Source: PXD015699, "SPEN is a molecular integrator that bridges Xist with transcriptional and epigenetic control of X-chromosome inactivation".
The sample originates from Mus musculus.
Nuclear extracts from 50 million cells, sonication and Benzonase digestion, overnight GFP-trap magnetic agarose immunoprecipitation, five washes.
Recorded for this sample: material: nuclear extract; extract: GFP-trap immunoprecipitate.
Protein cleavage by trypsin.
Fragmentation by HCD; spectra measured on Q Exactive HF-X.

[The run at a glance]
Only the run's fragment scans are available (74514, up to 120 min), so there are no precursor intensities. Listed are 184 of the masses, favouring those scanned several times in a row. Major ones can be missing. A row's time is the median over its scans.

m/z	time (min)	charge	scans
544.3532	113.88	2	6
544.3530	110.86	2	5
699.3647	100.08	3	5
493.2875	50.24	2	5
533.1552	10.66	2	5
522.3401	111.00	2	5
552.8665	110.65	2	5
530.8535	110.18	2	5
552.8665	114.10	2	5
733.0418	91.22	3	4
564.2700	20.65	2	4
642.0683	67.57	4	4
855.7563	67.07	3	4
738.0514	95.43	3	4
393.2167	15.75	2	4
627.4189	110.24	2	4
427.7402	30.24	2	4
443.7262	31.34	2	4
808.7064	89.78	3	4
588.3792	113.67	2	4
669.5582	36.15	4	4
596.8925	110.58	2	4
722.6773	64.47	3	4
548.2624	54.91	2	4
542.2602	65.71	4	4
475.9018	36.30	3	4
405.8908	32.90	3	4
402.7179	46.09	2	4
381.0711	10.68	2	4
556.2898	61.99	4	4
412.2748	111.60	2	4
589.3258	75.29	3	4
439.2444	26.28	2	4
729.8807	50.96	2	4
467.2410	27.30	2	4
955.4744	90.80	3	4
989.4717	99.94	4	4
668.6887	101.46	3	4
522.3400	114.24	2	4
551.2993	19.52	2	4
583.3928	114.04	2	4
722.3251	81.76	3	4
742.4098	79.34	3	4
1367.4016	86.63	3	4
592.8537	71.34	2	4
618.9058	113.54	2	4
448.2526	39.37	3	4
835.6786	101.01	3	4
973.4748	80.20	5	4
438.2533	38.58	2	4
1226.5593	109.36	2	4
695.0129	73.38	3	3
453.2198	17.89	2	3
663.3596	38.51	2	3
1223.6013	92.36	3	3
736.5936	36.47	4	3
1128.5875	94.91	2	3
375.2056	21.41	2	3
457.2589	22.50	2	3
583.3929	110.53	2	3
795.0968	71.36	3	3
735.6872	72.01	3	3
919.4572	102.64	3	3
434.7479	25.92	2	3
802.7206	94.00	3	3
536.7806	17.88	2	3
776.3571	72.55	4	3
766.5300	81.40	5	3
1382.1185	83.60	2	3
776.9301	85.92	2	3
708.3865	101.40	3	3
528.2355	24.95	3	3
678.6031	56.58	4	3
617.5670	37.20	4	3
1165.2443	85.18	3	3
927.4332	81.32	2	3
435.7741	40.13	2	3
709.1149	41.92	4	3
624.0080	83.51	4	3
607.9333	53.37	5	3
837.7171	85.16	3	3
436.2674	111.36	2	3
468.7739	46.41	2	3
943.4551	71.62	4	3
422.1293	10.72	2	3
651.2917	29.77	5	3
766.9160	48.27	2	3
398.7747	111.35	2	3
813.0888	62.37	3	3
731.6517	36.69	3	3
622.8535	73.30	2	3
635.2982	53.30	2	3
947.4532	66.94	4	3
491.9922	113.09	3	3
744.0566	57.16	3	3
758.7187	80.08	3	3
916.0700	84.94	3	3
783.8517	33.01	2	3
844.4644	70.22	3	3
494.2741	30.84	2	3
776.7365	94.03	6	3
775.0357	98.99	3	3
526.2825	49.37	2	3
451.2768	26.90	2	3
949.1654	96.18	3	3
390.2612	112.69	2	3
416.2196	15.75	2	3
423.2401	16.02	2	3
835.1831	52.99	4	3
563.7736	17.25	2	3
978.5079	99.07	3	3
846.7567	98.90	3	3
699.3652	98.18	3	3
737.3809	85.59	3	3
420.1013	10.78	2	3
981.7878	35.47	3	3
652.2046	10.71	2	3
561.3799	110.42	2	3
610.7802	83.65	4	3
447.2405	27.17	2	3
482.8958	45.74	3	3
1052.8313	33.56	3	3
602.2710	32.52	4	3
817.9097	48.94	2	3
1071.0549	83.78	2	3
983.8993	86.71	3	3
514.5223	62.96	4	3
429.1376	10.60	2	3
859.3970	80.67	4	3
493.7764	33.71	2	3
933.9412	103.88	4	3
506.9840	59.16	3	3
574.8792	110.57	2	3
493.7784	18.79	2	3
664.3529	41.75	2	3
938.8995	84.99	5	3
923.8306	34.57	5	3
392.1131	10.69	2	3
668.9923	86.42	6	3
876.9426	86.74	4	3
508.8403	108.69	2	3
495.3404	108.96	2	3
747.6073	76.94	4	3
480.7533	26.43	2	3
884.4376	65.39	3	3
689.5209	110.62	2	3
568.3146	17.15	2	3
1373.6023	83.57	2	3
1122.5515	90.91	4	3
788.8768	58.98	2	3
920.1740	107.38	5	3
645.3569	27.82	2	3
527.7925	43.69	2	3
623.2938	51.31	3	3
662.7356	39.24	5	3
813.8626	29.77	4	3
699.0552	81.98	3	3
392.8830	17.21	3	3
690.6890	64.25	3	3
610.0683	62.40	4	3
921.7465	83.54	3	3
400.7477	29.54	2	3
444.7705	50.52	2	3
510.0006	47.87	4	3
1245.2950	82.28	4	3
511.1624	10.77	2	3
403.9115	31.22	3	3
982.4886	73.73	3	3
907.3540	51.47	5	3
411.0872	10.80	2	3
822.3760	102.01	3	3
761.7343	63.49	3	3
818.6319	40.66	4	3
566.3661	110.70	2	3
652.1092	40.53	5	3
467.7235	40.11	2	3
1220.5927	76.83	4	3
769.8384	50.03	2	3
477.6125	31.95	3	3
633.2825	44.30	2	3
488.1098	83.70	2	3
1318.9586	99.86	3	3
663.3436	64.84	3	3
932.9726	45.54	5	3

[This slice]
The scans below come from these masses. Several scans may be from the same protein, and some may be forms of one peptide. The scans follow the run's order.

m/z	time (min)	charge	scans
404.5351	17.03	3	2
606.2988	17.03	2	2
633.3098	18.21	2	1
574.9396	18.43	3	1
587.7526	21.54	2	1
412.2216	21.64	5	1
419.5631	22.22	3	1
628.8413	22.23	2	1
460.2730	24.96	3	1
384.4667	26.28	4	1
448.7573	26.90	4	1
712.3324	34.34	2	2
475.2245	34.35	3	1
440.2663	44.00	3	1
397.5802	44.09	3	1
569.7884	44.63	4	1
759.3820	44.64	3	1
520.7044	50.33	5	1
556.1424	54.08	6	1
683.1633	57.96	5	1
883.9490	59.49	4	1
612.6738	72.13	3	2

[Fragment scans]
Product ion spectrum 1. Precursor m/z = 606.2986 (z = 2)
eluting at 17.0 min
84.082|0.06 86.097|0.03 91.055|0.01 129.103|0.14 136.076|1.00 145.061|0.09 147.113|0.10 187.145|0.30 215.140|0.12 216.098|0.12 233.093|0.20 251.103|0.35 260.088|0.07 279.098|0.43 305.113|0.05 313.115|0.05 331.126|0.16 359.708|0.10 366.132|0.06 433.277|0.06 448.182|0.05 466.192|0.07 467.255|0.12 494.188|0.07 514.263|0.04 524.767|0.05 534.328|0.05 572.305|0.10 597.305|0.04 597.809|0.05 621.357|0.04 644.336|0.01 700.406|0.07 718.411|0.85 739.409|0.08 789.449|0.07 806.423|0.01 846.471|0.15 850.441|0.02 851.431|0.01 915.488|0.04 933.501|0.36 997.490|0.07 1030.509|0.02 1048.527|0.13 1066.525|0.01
ID: YDSGAPSTGTKK (prob. 0.99)
Fragment assignments:
84.082  K-NH3 immonium
129.103  y1-H2O
136.076  Y immonium
145.061  internal-SG
147.113  y1
216.098  internal-SGA
251.103  a2
260.088  internal-DSG
279.098  b2
331.126  internal-DSGA
359.708  y7²⁺
366.132  b3
433.277  y4
466.192  a5
467.255  y10²⁺
494.188  b5
524.767  y11²⁺
534.328  y5
572.305  internal-PSTGTK
621.357  y6
700.406  y7-H2O
718.411  y7
789.449  y8
846.471  y9
915.488  y10-H2O
933.501  y10
1030.509  y11-H2O
1048.527  y11

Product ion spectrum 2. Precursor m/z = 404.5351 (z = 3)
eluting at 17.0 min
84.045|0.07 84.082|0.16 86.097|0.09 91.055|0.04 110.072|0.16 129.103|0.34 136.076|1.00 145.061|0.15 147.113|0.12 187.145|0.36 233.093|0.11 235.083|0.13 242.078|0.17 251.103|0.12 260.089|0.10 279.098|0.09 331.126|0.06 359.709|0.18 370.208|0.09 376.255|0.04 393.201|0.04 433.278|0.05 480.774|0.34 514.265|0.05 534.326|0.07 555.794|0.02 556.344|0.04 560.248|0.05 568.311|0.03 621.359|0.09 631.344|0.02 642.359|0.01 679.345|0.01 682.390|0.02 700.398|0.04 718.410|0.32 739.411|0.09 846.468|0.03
Same neutral mass as scan 1, at another charge and at about the same time. The peaks in common include scan 1's b2, y1, y4, y5, y6, y7, y7²⁺ and y9.
ID: YDSGAPSTGTKK (prob. 0.99)
Fragment assignments:
84.082  K-NH3 immonium
129.103  y1-H2O
136.076  Y immonium
145.061  internal-SG
147.113  y1
242.078  internal-DSG-H2O
251.103  a2
260.089  internal-DSG
279.098  b2
331.126  internal-DSGA
359.709  y7²⁺
376.255  y3
433.278  y4
534.326  y5
621.359  y6
700.398  y7-H2O
718.410  y7
846.468  y9

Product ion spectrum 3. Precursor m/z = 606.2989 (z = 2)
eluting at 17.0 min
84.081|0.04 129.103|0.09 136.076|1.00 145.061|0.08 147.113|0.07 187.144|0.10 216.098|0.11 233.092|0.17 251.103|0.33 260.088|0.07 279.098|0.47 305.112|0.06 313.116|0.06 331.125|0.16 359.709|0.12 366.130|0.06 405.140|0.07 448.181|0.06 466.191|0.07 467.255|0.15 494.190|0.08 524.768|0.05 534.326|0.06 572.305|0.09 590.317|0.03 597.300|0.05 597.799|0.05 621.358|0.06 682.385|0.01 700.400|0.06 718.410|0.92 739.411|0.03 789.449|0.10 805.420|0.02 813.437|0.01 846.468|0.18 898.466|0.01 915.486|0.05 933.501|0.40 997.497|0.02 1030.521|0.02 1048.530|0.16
The same neutral mass as scan 2, at another charge and at about the same time. Shared peaks include that scan's b2, y1, y5, y6, y7, y7²⁺ and y9.
ID: YDSGAPSTGTKK (prob. 0.99)
Fragment assignments:
84.081  K-NH3 immonium
129.103  y1-H2O
136.076  Y immonium
145.061  internal-SG
147.113  y1
216.098  internal-SGA
251.103  a2
260.088  internal-DSG
279.098  b2
331.125  internal-DSGA
359.709  y7²⁺
366.130  b3
405.140  b4-H2O
466.191  a5
467.255  y10²⁺
494.190  b5
524.768  y11²⁺
534.326  y5
572.305  internal-PSTGTK
597.300  prec-H2O²⁺
597.799  prec-H2O²⁺ isotope
621.358  y6
700.400  y7-H2O
718.410  y7
789.449  y8
846.468  y9
915.486  y10-H2O
933.501  y10
1030.521  y11-H2O
1048.530  y11

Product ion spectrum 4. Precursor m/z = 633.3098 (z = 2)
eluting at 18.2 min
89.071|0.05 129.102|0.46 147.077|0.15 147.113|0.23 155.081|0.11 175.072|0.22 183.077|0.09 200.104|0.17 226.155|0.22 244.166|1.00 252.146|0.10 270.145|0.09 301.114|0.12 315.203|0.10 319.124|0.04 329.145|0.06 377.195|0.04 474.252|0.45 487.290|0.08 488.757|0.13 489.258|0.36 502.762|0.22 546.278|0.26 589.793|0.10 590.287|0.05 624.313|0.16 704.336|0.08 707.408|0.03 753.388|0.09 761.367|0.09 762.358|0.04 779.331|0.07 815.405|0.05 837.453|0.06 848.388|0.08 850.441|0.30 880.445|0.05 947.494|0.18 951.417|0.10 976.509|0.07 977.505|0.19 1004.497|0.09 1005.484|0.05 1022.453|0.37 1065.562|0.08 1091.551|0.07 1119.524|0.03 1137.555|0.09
ID: SSSGPPHETAAPK (prob. 0.99)
Fragment assignments:
129.102  y1-H2O
147.077  a2
147.113  y1
155.081  internal-GP
175.072  b2
226.155  y2-H2O
244.166  y2
301.114  b4-H2O
315.203  y3
319.124  b4
329.145  internal-SSGP
377.195  y7²⁺
474.252  y9²⁺
487.290  y5
502.762  y10²⁺
546.278  y11²⁺
589.793  y12²⁺
753.388  y7
779.331  b8
850.441  y8
947.494  y9
951.417  b10
1022.453  b11
1091.551  y11

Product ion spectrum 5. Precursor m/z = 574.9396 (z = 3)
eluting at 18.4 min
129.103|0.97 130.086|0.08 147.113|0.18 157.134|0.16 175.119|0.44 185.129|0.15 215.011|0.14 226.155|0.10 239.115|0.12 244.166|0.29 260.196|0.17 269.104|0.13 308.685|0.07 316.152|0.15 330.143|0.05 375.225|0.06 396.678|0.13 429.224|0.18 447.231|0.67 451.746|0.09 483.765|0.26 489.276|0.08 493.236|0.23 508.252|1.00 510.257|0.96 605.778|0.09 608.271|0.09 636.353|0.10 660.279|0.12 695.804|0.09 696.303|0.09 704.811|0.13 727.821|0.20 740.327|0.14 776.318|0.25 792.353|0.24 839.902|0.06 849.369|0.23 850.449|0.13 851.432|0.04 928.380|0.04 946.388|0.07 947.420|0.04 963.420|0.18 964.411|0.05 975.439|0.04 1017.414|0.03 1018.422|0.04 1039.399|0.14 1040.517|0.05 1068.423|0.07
Against scan 4, this peptide measures about 457.19 Da heavier. Shared peaks include scan 4's y1, y2 and y8. Shifted by that mass: that scan's b4 to 776.318 (b8 here).
ID: EDGRSSSGPPHETAAPK (prob. 0.90)
Fragment assignments:
129.103  y1-H2O
130.086  y1-NH3
147.113  y1
226.155  y2-H2O
244.166  y2
660.279  b13-H2O²⁺
695.804  b14-H2O²⁺
696.303  b14-NH3²⁺
704.811  b14²⁺
740.327  b15²⁺
776.318  b8
850.449  y8

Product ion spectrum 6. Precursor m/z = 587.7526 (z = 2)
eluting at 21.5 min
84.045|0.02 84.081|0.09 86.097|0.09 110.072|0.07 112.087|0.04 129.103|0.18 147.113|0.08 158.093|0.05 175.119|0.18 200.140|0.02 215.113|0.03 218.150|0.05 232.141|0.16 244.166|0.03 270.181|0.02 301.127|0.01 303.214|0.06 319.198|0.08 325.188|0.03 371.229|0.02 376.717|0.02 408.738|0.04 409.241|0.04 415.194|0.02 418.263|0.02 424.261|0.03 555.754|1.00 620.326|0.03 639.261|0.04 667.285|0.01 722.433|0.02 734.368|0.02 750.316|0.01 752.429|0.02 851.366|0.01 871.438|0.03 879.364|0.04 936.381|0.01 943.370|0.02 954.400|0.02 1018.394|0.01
ID: RTYDMM(ox)EGR (prob. 0.85); or RTYDM(ox)MEGR (prob. 0.15)
The peaks do not settle the modification site.
Fragment assignments (top candidate):
84.045  E-H2O immonium
112.087  R-NH3 immonium
158.093  y1-NH3
175.119  y1
215.113  y2-NH3
232.141  y2
555.754  prec-CH4SO²⁺
639.261  y5
667.285  b5
879.364  b7-CH4SO
943.370  b7
954.400  y8-CH4SO
1018.394  y8

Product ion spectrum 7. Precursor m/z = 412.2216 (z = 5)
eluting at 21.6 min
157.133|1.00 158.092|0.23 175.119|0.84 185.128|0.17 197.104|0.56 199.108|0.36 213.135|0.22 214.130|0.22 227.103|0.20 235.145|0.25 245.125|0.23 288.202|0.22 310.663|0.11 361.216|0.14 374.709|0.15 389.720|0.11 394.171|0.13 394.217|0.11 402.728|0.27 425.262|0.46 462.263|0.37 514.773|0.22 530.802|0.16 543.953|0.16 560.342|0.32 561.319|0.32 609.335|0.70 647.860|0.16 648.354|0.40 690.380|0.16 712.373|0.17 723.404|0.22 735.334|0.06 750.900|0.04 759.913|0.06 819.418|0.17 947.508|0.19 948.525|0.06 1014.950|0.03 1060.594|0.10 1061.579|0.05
ID: AIPEQHSPHLKEQHHIR (prob. 0.99)
Fragment assignments:
157.133  a2
158.092  y1-NH3
175.119  y1
185.128  b2
199.108  internal-PE-CO
213.135  y3²⁺
227.103  internal-PE
288.202  y2
425.262  y3
530.802  y8²⁺
647.860  y10²⁺
690.380  y5
750.900  y12-H2O²⁺
759.913  y12²⁺
819.418  y6
947.508  y7
1060.594  y8

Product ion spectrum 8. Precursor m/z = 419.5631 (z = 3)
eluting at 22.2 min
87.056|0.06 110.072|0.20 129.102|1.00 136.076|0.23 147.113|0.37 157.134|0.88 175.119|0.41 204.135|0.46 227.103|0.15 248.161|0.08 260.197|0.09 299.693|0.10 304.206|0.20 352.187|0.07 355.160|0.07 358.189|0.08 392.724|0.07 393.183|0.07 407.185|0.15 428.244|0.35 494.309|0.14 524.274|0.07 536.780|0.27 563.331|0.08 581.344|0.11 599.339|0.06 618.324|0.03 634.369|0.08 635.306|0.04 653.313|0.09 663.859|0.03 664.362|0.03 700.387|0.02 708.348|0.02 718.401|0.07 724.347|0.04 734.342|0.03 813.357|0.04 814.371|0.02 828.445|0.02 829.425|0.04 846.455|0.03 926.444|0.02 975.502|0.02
ID: AIPEQHSPHLK (prob. 0.99)
Fragment assignments:
110.072  H immonium
129.102  y1-H2O
147.113  y1
157.134  a2
260.197  y2
355.160  internal-PEQ
358.189  y9³⁺
494.309  y4
536.780  y9²⁺
563.331  y5-H2O
581.344  y5
700.387  y6-H2O
718.401  y6
828.445  y7-H2O
829.425  y7-NH3
846.455  y7
975.502  y8

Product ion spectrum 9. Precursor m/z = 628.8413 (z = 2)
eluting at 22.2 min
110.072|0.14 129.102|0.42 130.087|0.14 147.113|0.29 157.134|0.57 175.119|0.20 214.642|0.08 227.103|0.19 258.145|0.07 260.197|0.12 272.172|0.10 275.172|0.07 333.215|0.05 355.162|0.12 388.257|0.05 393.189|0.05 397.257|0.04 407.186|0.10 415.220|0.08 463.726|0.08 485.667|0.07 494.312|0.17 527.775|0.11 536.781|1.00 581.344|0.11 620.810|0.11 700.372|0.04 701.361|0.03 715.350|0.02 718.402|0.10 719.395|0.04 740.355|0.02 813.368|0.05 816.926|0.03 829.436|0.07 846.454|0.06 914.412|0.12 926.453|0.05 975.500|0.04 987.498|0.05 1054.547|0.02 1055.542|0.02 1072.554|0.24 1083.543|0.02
Same neutral mass as scan 8, at another charge and at about the same time. Recurring here: scan 8's y1, y2, y4, y5, y6, y7, y8 and y9²⁺.
ID: AIPEQHSPHLK (prob. 0.99)
Fragment assignments:
110.072  H immonium
129.102  y1-H2O
130.087  y1-NH3
147.113  y1
157.134  a2
227.103  internal-PE
260.197  y2
355.162  internal-PEQ
397.257  y3
415.220  y7-NH3²⁺
494.312  y4
527.775  y9-H2O²⁺
536.781  y9²⁺
581.344  y5
718.402  y6
829.436  y7-NH3
846.454  y7
975.500  y8
1054.547  y9-H2O
1055.542  y9-NH3
1072.554  y9

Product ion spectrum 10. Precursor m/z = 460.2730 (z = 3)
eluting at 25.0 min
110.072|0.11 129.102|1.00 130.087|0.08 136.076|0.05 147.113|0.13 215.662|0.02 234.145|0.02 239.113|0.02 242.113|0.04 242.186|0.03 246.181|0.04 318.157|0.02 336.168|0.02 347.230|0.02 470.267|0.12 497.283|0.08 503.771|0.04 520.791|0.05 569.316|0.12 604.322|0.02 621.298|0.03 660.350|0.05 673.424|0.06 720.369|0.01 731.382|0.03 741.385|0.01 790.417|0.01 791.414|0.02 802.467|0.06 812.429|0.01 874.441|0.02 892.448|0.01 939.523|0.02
ID: LKPTHEGVVATVK (prob. 0.99)
Fragment assignments:
110.072  H immonium
129.102  y1-H2O
130.087  y1-NH3
147.113  y1
242.186  b2
246.181  y2
318.157  internal-PTH-H2O
336.168  internal-PTH
347.230  y3
470.267  y9²⁺
520.791  y10²⁺
569.316  y11²⁺
621.298  internal-PTHEGV
673.424  y7
802.467  y8
939.523  y9

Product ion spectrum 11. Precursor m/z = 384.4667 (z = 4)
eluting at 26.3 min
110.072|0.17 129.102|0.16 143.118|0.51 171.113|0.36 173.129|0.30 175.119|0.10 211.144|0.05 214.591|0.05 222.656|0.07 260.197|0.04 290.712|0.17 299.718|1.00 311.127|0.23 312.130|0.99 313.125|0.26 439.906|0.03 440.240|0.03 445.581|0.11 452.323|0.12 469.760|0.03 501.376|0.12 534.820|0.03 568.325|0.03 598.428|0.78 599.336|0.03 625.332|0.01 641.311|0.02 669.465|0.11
ID: SIHEIPREELRR (prob. 0.90)
Fragment assignments:
110.072  H immonium
173.129  a2
175.119  y1
222.656  y3²⁺
445.581  y10³⁺
469.760  y7-NH3²⁺
534.820  y8²⁺
599.336  y9²⁺

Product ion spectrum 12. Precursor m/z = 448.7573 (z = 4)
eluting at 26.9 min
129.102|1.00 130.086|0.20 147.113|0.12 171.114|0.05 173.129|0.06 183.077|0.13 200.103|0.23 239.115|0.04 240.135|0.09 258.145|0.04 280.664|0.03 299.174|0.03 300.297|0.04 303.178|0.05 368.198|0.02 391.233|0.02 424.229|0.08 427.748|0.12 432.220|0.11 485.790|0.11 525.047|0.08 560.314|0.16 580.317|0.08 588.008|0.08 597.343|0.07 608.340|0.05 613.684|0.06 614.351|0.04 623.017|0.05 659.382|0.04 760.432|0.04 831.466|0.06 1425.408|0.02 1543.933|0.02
Against scan 10, the neutral mass is about 413.20 Da heavier. Moved by the same mass: that scan's y1 to 560.314 (y5 here), y2 to 659.382 (y6 here), y3 to 760.432 (y7 here).
ID: LKPTHEGVVATVKEAGR (prob. 0.90)
Fragment assignments:
280.664  y5²⁺
303.178  y3
432.220  y4
560.314  y5
608.340  y12²⁺
659.382  y6
760.432  y7
831.466  y8

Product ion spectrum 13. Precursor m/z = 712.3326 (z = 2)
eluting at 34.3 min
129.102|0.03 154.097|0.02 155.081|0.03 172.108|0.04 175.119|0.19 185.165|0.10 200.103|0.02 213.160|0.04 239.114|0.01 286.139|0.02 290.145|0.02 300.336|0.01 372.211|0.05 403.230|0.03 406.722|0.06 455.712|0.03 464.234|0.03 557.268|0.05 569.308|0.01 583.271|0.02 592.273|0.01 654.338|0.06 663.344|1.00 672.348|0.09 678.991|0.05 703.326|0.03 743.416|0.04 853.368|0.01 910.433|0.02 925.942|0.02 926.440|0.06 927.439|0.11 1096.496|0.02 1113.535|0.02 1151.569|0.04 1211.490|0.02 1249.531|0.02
ID: IVGEDS(ph)PSRLDR (prob. 0.99)
Fragment assignments:
175.119  y1
185.165  a2
213.160  b2
286.139  internal-VGE
290.145  y2
372.211  y6²⁺
403.230  y3
406.722  y7-H3PO4²⁺
455.712  y7²⁺
464.234  y8-H3PO4²⁺
557.268  y10-H3PO4²⁺
569.308  internal-PSRLD
583.271  b6-H3PO4
663.344  prec-H3PO4²⁺
703.326  prec-H2O²⁺
743.416  y6
1113.535  y10-H3PO4
1151.569  b11-H3PO4

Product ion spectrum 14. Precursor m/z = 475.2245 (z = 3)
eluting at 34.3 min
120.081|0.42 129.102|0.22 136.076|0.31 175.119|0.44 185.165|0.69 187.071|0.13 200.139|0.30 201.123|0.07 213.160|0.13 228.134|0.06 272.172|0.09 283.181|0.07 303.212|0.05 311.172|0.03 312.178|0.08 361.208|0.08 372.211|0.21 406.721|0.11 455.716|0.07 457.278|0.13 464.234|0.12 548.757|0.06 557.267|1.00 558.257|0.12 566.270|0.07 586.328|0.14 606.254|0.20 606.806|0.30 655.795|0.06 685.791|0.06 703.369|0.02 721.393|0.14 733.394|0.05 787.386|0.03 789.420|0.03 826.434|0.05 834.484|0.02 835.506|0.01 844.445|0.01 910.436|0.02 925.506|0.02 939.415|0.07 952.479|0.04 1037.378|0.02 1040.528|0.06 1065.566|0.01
The same neutral mass as scan 13, at another charge and at about the same time. Shared peaks include that scan's b2, y1, y6²⁺ and y7²⁺.
ID: IVGEDS(ph)PSRLDR (prob. 0.98)
Fragment assignments:
175.119  y1
185.165  a2
187.071  internal-GE
213.160  b2
372.211  y6²⁺
406.721  y7-H3PO4²⁺
455.716  y7²⁺
464.234  y8-H3PO4²⁺
557.267  y10-H3PO4²⁺
606.254  y10²⁺
606.806  y11-H3PO4²⁺
655.795  y11²⁺

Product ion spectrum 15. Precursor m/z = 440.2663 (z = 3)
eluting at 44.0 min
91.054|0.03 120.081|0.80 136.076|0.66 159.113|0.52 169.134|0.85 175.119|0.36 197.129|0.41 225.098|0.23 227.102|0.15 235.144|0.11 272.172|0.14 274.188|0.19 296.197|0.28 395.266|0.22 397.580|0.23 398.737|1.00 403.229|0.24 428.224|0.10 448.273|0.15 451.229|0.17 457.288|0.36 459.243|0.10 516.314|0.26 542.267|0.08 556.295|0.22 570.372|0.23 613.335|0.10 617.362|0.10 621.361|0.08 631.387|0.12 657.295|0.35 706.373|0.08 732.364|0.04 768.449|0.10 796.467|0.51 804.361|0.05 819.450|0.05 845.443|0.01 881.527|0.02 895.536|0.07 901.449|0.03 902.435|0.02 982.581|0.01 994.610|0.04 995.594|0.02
ID: GAPVVVPELGKPR (prob. 0.99)
Fragment assignments:
175.119  y1
272.172  y2
296.197  internal-PVV
395.266  internal-PVVV
397.580  y11³⁺
398.737  y7²⁺
448.273  y8²⁺
457.288  y4
570.372  y5
621.361  internal-PVVVPE
631.387  y12²⁺
796.467  y7
895.536  y8
994.610  y9

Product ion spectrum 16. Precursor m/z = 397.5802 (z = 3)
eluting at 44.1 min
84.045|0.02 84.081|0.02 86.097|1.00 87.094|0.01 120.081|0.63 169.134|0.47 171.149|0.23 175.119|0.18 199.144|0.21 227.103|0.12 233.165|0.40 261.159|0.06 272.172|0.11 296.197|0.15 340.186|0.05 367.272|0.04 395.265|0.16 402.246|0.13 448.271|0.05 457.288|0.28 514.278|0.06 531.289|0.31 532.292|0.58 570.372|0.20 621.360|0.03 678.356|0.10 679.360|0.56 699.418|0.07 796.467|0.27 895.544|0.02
Relative to scan 15, this peptide measures about 128.06 Da lighter. Recurring here: scan 15's y1, y2, y4, y5, y7, y8 and y8²⁺.
ID: PVVVPELGKPR (prob. 0.99)
Fragment assignments:
84.045  E-H2O immonium
84.081  K-NH3 immonium
86.097  L/I immonium
169.134  a2
171.149  internal-VV-CO
175.119  y1
199.144  internal-VV
227.103  internal-PE
272.172  y2
296.197  b3
340.186  internal-PEL
367.272  a4
395.265  b4
448.271  y8²⁺
457.288  y4
570.372  y5
621.360  b6
699.418  y6
796.467  y7
895.544  y8

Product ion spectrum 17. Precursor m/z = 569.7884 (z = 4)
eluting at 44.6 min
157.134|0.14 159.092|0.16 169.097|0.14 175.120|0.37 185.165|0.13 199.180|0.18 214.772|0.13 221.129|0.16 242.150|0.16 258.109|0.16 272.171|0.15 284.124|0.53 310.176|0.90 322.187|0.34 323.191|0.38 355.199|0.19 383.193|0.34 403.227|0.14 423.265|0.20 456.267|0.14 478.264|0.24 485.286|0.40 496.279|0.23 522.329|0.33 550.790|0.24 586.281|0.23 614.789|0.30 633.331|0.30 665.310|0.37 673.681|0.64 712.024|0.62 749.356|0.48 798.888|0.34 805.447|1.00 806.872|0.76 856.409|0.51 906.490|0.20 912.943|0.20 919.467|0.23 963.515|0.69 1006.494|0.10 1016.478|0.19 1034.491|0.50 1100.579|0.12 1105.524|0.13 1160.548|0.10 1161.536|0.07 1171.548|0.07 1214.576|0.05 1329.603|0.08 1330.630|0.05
ID: AADGPSYRGSITHGTPADVLYK (prob. 0.90)
Fragment assignments:
258.109  b3
284.124  internal-PAD
310.176  y2
383.193  internal-PADV
403.227  y7²⁺
423.265  y3
496.279  internal-PADVL
522.329  y4
550.790  y10²⁺
673.681  y19³⁺
712.024  y20³⁺
805.447  y7
906.490  y8
963.515  y9
1100.579  y10

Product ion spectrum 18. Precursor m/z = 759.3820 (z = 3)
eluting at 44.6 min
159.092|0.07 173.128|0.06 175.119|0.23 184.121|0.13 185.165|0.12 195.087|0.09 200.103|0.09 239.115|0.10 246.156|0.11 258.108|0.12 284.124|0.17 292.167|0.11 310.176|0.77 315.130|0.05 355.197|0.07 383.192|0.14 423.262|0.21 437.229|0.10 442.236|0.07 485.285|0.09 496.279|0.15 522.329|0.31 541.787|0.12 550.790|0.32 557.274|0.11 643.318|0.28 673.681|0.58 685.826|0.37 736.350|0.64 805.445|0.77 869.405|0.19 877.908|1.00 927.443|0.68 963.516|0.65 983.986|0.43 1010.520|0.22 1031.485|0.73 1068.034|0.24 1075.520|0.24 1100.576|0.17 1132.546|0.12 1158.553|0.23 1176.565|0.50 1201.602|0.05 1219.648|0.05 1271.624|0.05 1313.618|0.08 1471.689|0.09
The same neutral mass as scan 17, at another charge and at about the same time. Shared peaks include scan 17's y2, y3, y4, y7, y9, y10, y10²⁺ and y19³⁺.
ID: AADGPSYRGSITHGTPADVLYK (prob. 0.90)
Fragment assignments:
195.087  internal-HG
239.115  internal-TH
258.108  b3
284.124  internal-PAD
292.167  y2-H2O
310.176  y2
315.130  b4
383.192  internal-PADV
423.262  y3
496.279  internal-PADVL
522.329  y4
541.787  y10-H2O²⁺
550.790  y10²⁺
673.681  y19³⁺
685.826  b14²⁺
736.350  b15²⁺
805.445  y7
877.908  b18²⁺
927.443  b19²⁺
963.516  y9
983.986  b20²⁺
1075.520  b11
1100.576  y10
1158.553  b12-H2O
1176.565  b12
1313.618  b13
1471.689  b15

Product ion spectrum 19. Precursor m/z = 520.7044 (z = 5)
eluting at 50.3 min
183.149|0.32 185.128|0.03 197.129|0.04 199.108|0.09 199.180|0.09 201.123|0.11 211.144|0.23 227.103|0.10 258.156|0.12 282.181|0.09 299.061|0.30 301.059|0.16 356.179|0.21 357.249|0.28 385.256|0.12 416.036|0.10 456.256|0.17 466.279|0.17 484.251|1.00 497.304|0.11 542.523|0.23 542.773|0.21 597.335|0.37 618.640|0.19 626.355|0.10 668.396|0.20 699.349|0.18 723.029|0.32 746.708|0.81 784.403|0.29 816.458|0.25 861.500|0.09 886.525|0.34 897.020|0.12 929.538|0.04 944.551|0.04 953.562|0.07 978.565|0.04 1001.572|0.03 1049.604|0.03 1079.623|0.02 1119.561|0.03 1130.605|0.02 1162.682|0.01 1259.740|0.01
ID: RTPELPLAPRPLKEGSITQGTPLK (prob. 0.90)
Fragment assignments:
258.156  b2
282.181  internal-PLA
357.249  y3
456.256  a4
484.251  b4
497.304  y5-H2O
597.335  b5
626.355  y6-NH3
668.396  y19³⁺
861.500  y16²⁺
897.020  y17²⁺
944.551  y9
953.562  y18²⁺
1001.572  y10
1130.605  y11
1162.682  y22-H2O²⁺

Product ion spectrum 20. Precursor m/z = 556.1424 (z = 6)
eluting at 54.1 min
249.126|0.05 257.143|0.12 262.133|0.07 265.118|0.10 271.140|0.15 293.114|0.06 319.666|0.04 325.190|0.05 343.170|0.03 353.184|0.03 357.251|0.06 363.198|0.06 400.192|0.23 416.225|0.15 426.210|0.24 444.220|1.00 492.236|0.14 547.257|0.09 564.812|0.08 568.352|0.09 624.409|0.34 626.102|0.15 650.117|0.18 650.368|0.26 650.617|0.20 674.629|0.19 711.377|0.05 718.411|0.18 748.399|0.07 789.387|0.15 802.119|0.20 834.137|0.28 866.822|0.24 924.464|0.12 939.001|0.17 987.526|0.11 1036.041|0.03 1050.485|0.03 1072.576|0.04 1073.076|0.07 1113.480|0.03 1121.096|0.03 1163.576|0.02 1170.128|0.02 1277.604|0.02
ID: REGTPPPPPPPRDLTETYKPRPLDPLGPLK (prob. 0.60)
Fragment assignments:
262.133  b5-H2O²⁺
271.140  b5²⁺
319.666  b6²⁺
343.170  b3
353.184  internal-GTPP
357.251  y3
416.225  a4
426.210  b4-H2O
444.220  b4
624.409  y6
834.137  y22³⁺

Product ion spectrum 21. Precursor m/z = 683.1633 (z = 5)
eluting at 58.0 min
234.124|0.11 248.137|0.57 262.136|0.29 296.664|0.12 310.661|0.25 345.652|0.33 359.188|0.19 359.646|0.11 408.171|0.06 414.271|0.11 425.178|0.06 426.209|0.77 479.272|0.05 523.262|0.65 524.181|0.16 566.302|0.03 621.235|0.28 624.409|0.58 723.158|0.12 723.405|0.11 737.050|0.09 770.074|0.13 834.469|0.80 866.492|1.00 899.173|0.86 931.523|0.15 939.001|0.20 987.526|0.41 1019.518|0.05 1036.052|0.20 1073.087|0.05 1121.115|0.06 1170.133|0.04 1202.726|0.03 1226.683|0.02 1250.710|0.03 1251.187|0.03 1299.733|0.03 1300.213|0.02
ID: REGT(ph)PPPPPPPRDLTETYKPRPLDPLGPLK (prob. 0.80)
Fragment assignments:
262.136  b5-H3PO4²⁺
310.661  b6-H3PO4²⁺
359.188  b7-H3PO4²⁺
359.646  b6²⁺
408.171  b7²⁺
414.271  y4
426.209  b4-H3PO4
523.262  b5-H3PO4
524.181  b4
621.235  b5
624.409  y6
866.492  y23³⁺
1202.726  y11
1250.710  y22²⁺

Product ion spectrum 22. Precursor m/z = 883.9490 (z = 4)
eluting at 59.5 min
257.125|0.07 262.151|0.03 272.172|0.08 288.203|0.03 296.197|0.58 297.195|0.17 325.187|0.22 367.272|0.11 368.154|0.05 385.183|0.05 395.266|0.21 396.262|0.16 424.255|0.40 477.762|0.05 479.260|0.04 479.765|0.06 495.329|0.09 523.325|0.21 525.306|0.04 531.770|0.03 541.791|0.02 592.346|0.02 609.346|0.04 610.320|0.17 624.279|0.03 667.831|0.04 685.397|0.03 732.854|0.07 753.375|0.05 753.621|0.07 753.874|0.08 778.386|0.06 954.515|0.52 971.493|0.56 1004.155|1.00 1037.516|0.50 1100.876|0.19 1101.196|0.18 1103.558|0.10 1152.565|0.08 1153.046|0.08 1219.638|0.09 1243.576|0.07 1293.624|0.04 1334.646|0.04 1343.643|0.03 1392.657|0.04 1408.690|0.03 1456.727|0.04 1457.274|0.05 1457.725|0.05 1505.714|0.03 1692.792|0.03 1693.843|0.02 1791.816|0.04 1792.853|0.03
ID: GAPVVVPELGKPRQS(ph)PLTYEDHGAPFTSHLPR (prob. 0.55); or GAPVVVPELGKPRQSPLTY(ph)EDHGAPFTSHLPR (prob. 0.15); or GAPVVVPELGKPRQSPLT(ph)YEDHGAPFTSHLPR (prob. 0.05)
The peaks do not settle the modification site.
Fragment assignments (top candidate):
272.172  y2
296.197  internal-PVV
325.187  b4
395.266  internal-PVVV
396.262  a5
424.255  b5
477.762  y8²⁺
495.329  a6
523.325  b6
525.306  internal-PELGK
541.791  y10²⁺
609.346  y5
610.320  y11²⁺
667.831  y12²⁺
954.515  y8
1004.155  y26³⁺
1219.638  y11
1243.576  y21²⁺
1334.646  y12
1456.727  y26-H3PO4²⁺
1505.714  y26²⁺
1693.843  y30-H2O²⁺

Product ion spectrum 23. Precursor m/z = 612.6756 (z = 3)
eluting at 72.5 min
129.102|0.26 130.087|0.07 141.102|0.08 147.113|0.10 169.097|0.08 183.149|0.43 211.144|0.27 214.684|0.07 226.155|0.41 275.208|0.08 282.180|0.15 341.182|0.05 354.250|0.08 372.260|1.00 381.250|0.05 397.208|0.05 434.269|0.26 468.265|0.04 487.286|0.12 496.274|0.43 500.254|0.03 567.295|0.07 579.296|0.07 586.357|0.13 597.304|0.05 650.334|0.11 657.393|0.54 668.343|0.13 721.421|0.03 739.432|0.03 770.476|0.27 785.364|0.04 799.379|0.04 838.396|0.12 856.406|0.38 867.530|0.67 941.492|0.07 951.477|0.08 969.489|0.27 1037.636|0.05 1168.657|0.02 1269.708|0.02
ID: APMGPLTMGLPLAVDPKK (prob. 0.98)
Fragment assignments:
129.102  y1-H2O
130.087  y1-NH3
141.102  a2
147.113  y1
169.097  b2
183.149  internal-PL-CO
211.144  internal-PL
226.155  internal-PK
275.208  y2
282.180  internal-PLA
341.182  internal-DPK
354.250  y3-H2O
372.260  y3
381.250  internal-GLPL
434.269  y8²⁺
487.286  y4
496.274  internal-PLAVD
500.254  internal-PLTMG
567.295  b6
586.357  y5
597.304  internal-PMGPLT
650.334  b7-H2O
657.393  y6
668.343  b7
770.476  y7
799.379  b8
838.396  b9-H2O
856.406  b9
867.530  y8
941.492  a10
951.477  b10-H2O
969.489  b10
1037.636  y10

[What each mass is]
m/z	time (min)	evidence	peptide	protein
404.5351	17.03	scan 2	YDSGAPSTGTKK	Ncor2
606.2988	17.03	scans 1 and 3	YDSGAPSTGTKK	Ncor2
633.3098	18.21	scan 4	SSSGPPHETAAPK	Ncor2
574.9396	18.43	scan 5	EDGRSSSGPPHETAAPK	Ncor2
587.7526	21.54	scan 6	RTYDMM(ox)EGR (site uncertain)	Ncor2
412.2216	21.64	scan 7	AIPEQHSPHLKEQHHIR	Ncor2
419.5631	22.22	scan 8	AIPEQHSPHLK	Ncor2
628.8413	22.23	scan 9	AIPEQHSPHLK	Ncor2
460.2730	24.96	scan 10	LKPTHEGVVATVK	Ncor2
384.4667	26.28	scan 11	SIHEIPREELRR	Ncor2
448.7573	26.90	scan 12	LKPTHEGVVATVKEAGR	Ncor2
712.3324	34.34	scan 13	IVGEDS(ph)PSRLDR	Ncor2
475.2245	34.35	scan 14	IVGEDS(ph)PSRLDR	Ncor2
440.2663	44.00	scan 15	GAPVVVPELGKPR	Ncor2
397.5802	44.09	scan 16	PVVVPELGKPR	Ncor2
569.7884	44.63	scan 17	AADGPSYRGSITHGTPADVLYK	Ncor2
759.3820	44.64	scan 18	AADGPSYRGSITHGTPADVLYK	Ncor2
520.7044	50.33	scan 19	RTPELPLAPRPLKEGSITQGTPLK	Ncor2
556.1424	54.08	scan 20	REGTPPPPPPPRDLTETYKPRPLDPLGPLK (uncertain)	Ncor2, if the peptide is right
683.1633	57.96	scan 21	REGT(ph)PPPPPPPRDLTETYKPRPLDPLGPLK (uncertain)	Ncor2, if the peptide is right
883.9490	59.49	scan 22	GAPVVVPELGKPRQS(ph)PLTYEDHGAPFTSHLPR (uncertain)	Ncor2, if the peptide is right
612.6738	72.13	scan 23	APMGPLTMGLPLAVDPKK	Ncor2

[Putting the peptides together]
- Scans 1, 2, 3, 4, 5, 6, 7, 8, 9, 10, 11, 12, 13, 14, 15, 16, 17, 18, 19 and 23: 15 peptides of Nuclear receptor corepressor 2 (Ncor2, Q9WU42). These scans cover residues 1149-1166, 1188-1209, 1215-1226, 1261-1286, 1303-1319, 1377-1440 and 1495-1507 of its 2472 residues. Scans 20, 21 and 22 may belong here too.